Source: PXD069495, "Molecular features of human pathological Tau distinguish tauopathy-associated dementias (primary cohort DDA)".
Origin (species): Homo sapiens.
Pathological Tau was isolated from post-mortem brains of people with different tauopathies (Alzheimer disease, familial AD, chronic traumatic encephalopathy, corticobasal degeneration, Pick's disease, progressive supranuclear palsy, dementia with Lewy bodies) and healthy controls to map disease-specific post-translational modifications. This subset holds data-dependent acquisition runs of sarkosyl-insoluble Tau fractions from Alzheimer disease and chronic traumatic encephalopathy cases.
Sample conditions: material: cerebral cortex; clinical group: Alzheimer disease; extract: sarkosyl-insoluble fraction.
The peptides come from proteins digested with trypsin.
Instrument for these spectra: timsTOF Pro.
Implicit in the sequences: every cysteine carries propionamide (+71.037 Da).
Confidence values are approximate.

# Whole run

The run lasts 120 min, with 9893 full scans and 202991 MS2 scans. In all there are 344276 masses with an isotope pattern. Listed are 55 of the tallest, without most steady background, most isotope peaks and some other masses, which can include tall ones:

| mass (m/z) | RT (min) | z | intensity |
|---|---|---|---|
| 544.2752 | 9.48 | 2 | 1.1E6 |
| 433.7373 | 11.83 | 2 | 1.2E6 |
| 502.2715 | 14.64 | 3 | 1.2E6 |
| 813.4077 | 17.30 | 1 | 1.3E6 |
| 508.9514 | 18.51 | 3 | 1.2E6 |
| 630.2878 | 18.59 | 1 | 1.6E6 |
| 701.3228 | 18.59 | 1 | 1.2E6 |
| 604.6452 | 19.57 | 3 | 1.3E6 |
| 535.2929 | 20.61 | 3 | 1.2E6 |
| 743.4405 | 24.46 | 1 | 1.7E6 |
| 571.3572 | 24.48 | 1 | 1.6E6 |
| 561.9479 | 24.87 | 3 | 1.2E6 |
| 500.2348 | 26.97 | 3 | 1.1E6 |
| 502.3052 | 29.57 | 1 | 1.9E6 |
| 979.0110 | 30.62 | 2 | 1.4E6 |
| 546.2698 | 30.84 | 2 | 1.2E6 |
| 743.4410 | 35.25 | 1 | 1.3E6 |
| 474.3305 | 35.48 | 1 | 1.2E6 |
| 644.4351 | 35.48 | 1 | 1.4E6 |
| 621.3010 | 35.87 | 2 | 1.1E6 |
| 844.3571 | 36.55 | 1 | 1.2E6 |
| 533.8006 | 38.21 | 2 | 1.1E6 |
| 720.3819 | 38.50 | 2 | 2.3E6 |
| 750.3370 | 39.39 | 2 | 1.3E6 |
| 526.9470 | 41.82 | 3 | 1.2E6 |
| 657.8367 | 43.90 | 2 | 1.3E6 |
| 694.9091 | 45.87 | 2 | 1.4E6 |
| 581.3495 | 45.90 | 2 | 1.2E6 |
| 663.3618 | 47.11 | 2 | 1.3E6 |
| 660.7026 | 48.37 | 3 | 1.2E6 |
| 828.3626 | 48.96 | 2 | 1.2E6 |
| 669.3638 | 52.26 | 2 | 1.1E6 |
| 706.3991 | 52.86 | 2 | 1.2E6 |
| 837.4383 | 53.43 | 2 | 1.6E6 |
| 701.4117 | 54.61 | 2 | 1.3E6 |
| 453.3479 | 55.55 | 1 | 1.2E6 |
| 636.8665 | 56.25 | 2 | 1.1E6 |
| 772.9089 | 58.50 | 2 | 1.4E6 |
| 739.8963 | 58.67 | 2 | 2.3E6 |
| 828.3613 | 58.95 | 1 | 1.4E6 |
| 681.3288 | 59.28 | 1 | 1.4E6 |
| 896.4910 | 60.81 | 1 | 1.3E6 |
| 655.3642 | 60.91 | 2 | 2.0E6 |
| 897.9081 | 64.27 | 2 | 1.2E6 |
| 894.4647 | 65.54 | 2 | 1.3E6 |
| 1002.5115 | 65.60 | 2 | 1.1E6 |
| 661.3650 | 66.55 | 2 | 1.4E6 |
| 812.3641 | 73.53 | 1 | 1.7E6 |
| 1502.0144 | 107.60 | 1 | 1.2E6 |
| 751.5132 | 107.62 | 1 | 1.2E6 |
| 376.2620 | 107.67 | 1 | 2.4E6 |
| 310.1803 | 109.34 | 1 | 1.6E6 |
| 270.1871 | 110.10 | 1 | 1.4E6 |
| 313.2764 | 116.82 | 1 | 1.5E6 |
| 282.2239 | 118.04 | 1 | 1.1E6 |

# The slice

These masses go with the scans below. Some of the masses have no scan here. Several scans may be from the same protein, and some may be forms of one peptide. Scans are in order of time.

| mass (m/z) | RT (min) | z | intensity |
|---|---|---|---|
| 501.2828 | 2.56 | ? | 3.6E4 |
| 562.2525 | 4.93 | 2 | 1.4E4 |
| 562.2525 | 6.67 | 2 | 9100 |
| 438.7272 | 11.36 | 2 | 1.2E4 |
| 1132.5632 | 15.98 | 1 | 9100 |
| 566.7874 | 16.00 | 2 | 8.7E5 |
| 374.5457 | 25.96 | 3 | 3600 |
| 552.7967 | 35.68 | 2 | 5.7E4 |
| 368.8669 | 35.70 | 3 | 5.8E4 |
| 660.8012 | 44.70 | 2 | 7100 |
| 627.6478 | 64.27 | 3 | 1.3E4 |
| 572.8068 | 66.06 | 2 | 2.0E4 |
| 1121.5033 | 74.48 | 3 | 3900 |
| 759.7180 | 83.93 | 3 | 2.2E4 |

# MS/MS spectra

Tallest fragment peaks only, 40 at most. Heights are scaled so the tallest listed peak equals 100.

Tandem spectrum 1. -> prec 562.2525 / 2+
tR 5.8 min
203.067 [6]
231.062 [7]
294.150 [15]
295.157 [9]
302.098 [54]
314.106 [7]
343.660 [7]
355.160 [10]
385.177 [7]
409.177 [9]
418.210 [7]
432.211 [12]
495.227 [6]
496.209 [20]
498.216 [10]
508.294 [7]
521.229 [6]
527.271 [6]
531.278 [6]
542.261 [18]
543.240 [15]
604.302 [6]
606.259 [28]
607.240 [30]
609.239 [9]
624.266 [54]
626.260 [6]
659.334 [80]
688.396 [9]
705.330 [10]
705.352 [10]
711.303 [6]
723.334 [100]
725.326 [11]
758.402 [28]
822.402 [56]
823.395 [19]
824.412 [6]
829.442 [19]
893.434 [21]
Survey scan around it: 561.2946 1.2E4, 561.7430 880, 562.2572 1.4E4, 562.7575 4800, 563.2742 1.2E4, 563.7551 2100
Peak labels: 294.150 -> y2; 409.177 -> y3; 496.209 -> y4; 624.266 -> y5; 723.334 -> y6; 822.402 -> y7; 893.434 -> y8; 231.062 -> b2; 302.098 -> b3; 432.211 -> y4-CH4SO; 606.259 -> y5-H2O; 607.240 -> y5-NH3; 659.334 -> y6-CH4SO; 705.330 -> y6-H2O; 758.402 -> y7-CH4SO; 829.442 -> y8-CH4SO; 203.067 -> a2
Top candidate: DDAVVQSDM[Oxidation]K
Assignment confidence: almost certain, 99%
Alternative assignments: none found
Source protein: Heat shock cognate 71 kDa protein (HSPA8, P11142)

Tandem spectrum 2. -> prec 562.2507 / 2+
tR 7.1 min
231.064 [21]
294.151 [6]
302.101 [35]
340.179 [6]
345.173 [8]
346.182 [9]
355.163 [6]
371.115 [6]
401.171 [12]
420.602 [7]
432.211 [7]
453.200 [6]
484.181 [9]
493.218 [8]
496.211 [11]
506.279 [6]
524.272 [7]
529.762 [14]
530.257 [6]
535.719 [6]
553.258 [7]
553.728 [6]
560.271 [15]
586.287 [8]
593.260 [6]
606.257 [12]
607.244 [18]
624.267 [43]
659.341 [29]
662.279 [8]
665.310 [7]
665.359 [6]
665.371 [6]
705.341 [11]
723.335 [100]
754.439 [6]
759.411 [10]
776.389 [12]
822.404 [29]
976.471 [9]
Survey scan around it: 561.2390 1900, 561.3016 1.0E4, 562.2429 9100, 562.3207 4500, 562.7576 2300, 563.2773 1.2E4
Same precursor as scan 1. Recurring here: that scan's b2, b3, y2, y4, y5, y6 and y7.
Peak labels: 294.151 -> y2; 496.211 -> y4; 624.267 -> y5; 723.335 -> y6; 822.404 -> y7; 231.064 -> b2; 302.101 -> b3; 401.171 -> b4; 432.211 -> y4-CH4SO; 560.271 -> y5-CH4SO; 606.257 -> y5-H2O; 607.244 -> y5-NH3; 659.341 -> y6-CH4SO; 705.341 -> y6-H2O; 530.257 -> parent-CH4SO^2+; 553.258 -> parent-H2O^2+
Top candidate: DDAVVQSDM[Oxidation]K
Assignment confidence: almost certain, 99%
Alternative assignments: none found
Source protein: Heat shock cognate 71 kDa protein (HSPA8, P11142)

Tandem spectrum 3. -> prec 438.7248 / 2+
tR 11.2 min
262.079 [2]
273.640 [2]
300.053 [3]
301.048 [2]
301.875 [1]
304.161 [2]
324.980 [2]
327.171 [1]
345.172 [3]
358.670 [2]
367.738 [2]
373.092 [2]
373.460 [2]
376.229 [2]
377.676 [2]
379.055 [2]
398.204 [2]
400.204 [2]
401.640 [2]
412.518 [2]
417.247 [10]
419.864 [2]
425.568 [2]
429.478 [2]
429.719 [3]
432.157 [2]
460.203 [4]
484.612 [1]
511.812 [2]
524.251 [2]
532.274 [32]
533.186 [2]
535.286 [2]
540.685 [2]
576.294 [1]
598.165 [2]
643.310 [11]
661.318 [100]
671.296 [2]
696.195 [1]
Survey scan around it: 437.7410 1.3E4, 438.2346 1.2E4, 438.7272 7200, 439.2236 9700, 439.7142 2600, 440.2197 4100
Peak labels: 304.161 -> y2; 417.247 -> y3; 532.274 -> y4; 661.318 -> y5; 345.172 -> b3; 460.203 -> b4; 643.310 -> y5-H2O; 327.171 -> b3-H2O; 429.719 -> parent-H2O^2+
Top candidate: SKEDIER
Assignment confidence: highly likely, 95%
Alternative assignments: none found
Source protein: Heat shock cognate 71 kDa protein (HSPA8, P11142) (or a close relative)

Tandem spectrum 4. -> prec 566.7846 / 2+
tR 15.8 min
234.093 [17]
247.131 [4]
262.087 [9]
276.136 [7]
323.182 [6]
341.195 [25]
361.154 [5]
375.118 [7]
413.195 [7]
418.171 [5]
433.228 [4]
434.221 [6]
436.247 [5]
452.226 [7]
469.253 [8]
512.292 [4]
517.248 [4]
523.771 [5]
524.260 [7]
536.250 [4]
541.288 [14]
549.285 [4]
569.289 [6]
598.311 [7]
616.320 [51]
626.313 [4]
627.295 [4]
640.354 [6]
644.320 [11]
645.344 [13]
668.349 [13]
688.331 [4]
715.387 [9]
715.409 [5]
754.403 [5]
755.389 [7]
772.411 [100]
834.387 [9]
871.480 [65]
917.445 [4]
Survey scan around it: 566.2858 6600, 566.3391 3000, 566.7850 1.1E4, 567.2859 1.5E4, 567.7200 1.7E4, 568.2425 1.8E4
Peak labels: 341.195 -> y3; 469.253 -> y4; 616.320 -> y5; 715.387 -> y6; 772.411 -> y7; 871.480 -> y8; 436.247 -> y8^2+; 262.087 -> b2; 361.154 -> b3; 418.171 -> b4; 517.248 -> b5; 323.182 -> y3-H2O; 452.226 -> y4-NH3; 755.389 -> y7-NH3; 234.093 -> a2; 276.136 -> internal FQ; 413.195 -> internal FQH
Top candidate: SCVGVFQHGK
Assignment confidence: almost certain, 99%
Alternative assignments: none found
Source protein: Heat shock cognate 71 kDa protein (HSPA8, P11142) (or a close relative)

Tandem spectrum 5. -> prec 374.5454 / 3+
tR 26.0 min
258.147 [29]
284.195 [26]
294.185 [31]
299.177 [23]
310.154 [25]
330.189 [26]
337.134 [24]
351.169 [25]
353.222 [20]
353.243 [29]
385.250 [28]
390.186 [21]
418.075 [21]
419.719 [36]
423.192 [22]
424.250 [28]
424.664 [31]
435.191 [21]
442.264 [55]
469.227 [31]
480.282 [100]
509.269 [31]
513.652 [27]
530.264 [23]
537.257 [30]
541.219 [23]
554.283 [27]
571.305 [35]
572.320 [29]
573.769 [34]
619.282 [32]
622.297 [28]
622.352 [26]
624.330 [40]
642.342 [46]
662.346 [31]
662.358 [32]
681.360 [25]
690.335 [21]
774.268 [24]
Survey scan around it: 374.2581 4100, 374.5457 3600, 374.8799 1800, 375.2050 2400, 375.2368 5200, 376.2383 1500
Peak labels: 480.282 -> y4; 442.264 -> b4; 571.305 -> b5; 642.342 -> b6; 662.346 -> y6-H2O; 424.250 -> b4-H2O; 554.283 -> b5-NH3; 624.330 -> b6-H2O
Top candidate: KEIAEAYLGK
Assignment confidence: about even, 60%
Alternative assignments: none found
Source protein: Heat shock cognate 71 kDa protein (HSPA8, P11142), if the peptide is right

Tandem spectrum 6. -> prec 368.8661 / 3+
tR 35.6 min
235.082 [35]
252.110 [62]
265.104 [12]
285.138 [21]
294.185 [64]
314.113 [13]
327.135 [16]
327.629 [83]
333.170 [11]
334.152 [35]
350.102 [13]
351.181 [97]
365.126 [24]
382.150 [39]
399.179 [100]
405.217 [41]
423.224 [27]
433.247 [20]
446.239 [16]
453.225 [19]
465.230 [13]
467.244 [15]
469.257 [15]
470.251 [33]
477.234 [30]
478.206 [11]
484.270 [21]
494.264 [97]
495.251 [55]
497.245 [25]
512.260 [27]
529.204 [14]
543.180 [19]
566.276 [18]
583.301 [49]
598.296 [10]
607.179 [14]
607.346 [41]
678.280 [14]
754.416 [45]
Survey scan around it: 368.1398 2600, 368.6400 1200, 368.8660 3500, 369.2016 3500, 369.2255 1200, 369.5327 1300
Peak labels: 294.185 -> y2; 423.224 -> y3; 494.264 -> y4; 607.346 -> y5; 754.416 -> y6; 446.239 -> y7^2+; 351.181 -> b3; 405.217 -> y3-H2O; 477.234 -> y4-NH3; 333.170 -> b3-H2O; 334.152 -> b3-NH3; 399.179 -> internal NHF; 469.257 -> internal HFIA; 512.260 -> internal NHFI
Top candidate: VNHFIAEFK
Assignment confidence: almost certain, 99%
Alternative assignments: none found
Source protein: Heat shock cognate 71 kDa protein (HSPA8, P11142)

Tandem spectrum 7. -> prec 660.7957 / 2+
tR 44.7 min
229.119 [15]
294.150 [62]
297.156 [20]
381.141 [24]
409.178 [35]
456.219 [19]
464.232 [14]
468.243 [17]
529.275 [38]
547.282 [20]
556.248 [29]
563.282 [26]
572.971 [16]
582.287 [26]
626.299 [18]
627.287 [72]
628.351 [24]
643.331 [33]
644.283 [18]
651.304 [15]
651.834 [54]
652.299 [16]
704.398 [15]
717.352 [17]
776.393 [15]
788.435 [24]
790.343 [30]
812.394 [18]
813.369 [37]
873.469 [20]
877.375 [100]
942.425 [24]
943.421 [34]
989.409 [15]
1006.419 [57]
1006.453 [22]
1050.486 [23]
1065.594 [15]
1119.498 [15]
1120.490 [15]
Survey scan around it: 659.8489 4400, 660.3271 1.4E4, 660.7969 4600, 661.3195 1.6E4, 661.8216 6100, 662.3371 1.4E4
Peak labels: 294.150 -> y2; 409.178 -> y3; 556.248 -> y4; 627.287 -> y5; 790.343 -> y6; 877.375 -> y7; 1006.419 -> y8; 1119.498 -> y9; 563.282 -> y5-CH4SO; 942.425 -> y8-CH4SO; 989.409 -> y8-NH3; 297.156 -> b3-H2O
Top candidate: NSLESYAFN[Deamidated]M[Oxidation]K
Assignment confidence: almost certain, 99%
Alternative assignments: none found
Source protein: Heat shock cognate 71 kDa protein (HSPA8, P11142)

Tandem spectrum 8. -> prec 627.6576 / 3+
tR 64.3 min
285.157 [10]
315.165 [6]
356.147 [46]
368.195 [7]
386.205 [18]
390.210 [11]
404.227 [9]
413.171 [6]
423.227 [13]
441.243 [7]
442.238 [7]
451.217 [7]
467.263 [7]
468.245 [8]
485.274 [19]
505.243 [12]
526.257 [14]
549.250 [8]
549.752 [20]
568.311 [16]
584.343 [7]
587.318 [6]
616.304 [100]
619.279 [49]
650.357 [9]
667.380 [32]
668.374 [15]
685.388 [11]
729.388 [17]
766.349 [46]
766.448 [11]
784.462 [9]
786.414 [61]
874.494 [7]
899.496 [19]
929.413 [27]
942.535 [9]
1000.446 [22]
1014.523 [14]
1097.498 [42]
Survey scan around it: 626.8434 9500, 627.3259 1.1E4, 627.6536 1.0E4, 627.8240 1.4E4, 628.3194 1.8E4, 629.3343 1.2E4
Peak labels: 390.210 -> y3; 505.243 -> y4; 619.279 -> y5; 766.349 -> y6; 929.413 -> y7; 1000.446 -> y8; 1097.498 -> y9; 549.250 -> y9^2+; 315.165 -> b3; 386.205 -> b4; 485.274 -> b5; 584.343 -> b6; 685.388 -> b7; 784.462 -> b8; 368.195 -> b4-H2O; 467.263 -> b5-H2O; 468.245 -> b5-NH3; 667.380 -> b7-H2O; 668.374 -> b7-NH3; 766.448 -> b8-H2O; 285.157 -> internal NAV
Top candidate: VTNAVVTVPAYFNDSQR
Assignment confidence: almost certain, 99%
Alternative assignments: none found
Source protein: Heat shock cognate 71 kDa protein (HSPA8, P11142)

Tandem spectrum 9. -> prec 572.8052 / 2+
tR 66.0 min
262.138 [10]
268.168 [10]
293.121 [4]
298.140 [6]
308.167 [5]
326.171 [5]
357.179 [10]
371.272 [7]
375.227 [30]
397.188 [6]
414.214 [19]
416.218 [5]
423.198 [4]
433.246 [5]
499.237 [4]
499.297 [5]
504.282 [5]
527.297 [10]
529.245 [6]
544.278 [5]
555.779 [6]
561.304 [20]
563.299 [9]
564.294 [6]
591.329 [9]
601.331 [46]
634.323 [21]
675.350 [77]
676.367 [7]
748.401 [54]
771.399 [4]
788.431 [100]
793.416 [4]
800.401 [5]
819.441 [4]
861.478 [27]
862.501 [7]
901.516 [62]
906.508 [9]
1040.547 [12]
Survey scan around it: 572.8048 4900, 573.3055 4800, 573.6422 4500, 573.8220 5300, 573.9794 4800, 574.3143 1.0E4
Peak labels: 262.138 -> y2; 375.227 -> y3; 561.304 -> y4; 675.350 -> y5; 788.431 -> y6; 901.516 -> y7; 357.179 -> b3; 544.278 -> y4-NH3; 771.399 -> y6-NH3; 564.294 -> parent-NH3^2+; 414.214 -> internal INW; 527.297 -> internal IINW; 529.245 -> internal NWLD
Top candidate: NEIINWLDK
Assignment confidence: almost certain, 99%
Alternative assignments: none found
Source protein: Heat shock cognate 71 kDa protein (HSPA8, P11142)

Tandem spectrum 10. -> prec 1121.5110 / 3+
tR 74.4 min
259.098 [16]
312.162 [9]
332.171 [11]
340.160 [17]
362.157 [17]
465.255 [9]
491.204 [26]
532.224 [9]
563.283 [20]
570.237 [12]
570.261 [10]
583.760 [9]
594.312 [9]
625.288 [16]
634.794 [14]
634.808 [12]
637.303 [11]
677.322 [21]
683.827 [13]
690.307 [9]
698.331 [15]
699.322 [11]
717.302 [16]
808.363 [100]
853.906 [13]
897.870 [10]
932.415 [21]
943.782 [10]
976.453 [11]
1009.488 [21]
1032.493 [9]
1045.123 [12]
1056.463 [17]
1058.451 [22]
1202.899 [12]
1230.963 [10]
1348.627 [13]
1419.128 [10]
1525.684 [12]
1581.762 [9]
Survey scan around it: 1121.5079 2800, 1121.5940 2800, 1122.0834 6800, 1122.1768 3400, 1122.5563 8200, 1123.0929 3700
Peak labels: 362.157 -> y3; 491.204 -> y4; 563.283 -> b5; 677.322 -> b7; 808.363 -> b8; 340.160 -> internal PGGGA
Top candidate: LYQSAGGMPGGM[Oxidation]PGGFPGGGAPPSGGASSGPTIEEVD
Assignment confidence: about even, 60%
Alternative assignments: none found
Source protein: Heat shock cognate 71 kDa protein (HSPA8, P11142), if the peptide is right

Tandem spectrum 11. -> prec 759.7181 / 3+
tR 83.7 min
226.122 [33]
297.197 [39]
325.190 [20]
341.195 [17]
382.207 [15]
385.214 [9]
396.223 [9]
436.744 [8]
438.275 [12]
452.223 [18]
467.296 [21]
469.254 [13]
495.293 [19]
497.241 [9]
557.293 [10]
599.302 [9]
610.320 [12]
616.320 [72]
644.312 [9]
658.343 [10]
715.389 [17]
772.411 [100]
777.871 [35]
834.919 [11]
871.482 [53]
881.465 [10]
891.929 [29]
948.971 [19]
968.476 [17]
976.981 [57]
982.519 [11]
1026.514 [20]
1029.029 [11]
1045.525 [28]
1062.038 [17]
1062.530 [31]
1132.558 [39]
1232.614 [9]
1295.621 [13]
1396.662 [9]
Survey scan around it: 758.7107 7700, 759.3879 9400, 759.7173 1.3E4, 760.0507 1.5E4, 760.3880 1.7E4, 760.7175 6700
Relative to scan 4, the neutral mass is about 1144.58 Da heavier. Recurring here: that scan's y3, y4, y5, y6, y7 and y8.
Peak labels: 341.195 -> y3; 469.254 -> y4; 616.320 -> y5; 715.389 -> y6; 772.411 -> y7; 871.482 -> y8; 1045.525 -> y9; 1132.558 -> y10; 1295.621 -> y11; 1396.662 -> y12; 777.871 -> y14^2+; 891.929 -> y16^2+; 976.981 -> y18^2+; 1026.514 -> y19^2+; 1062.038 -> y20^2+; 226.122 -> b3; 325.190 -> b4; 382.207 -> b5; 495.293 -> b6; 610.320 -> b7; 881.465 -> b10; 982.519 -> b11; 1232.614 -> b13; 452.223 -> y4-NH3; 968.476 -> y18-NH3^2+; 467.296 -> a6
Top candidate: GPAVGIDLGTTYSCVGVFQHGK
Assignment confidence: almost certain, 99%
Alternative assignments: none found
Source protein: Heat shock cognate 71 kDa protein (HSPA8, P11142)

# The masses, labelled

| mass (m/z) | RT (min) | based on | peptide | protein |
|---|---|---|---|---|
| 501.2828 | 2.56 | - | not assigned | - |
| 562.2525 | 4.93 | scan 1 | DDAVVQSDM[Oxidation]K | HSPA8 |
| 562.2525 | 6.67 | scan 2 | DDAVVQSDM[Oxidation]K | HSPA8 |
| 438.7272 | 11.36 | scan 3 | SKEDIER | HSPA8 (or a close relative) |
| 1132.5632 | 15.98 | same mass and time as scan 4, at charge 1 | SCVGVFQHGK | HSPA8 (or a close relative) |
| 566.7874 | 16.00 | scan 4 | SCVGVFQHGK | HSPA8 (or a close relative) |
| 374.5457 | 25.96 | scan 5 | KEIAEAYLGK (uncertain) | HSPA8, if the peptide is right |
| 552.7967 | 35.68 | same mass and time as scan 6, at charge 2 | VNHFIAEFK | HSPA8 |
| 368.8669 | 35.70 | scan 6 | VNHFIAEFK | HSPA8 |
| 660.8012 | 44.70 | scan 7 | NSLESYAFN[Deamidated]M[Oxidation]K | HSPA8 |
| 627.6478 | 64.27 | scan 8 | VTNAVVTVPAYFNDSQR | HSPA8 |
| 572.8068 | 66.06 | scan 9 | NEIINWLDK | HSPA8 |
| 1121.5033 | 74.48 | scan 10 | LYQSAGGMPGGM[Oxidation]PGGFPGGGAPPSGGASSGPTIEEVD (uncertain) | HSPA8, if the peptide is right |
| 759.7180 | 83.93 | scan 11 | GPAVGIDLGTTYSCVGVFQHGK | HSPA8 |

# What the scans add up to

- Scans 1, 2, 3, 4, 6, 7, 8, 9 and 11: 8 peptides of Heat shock cognate 71 kDa protein (HSPA8, P11142). These scans cover residues 4-25, 79-88, 139-155, 238-246, 511-517, 540-550 and 575-583 of its 646 residues. 2 of the peptides could also come from a close relative. Scans 5 and 10 may belong here too.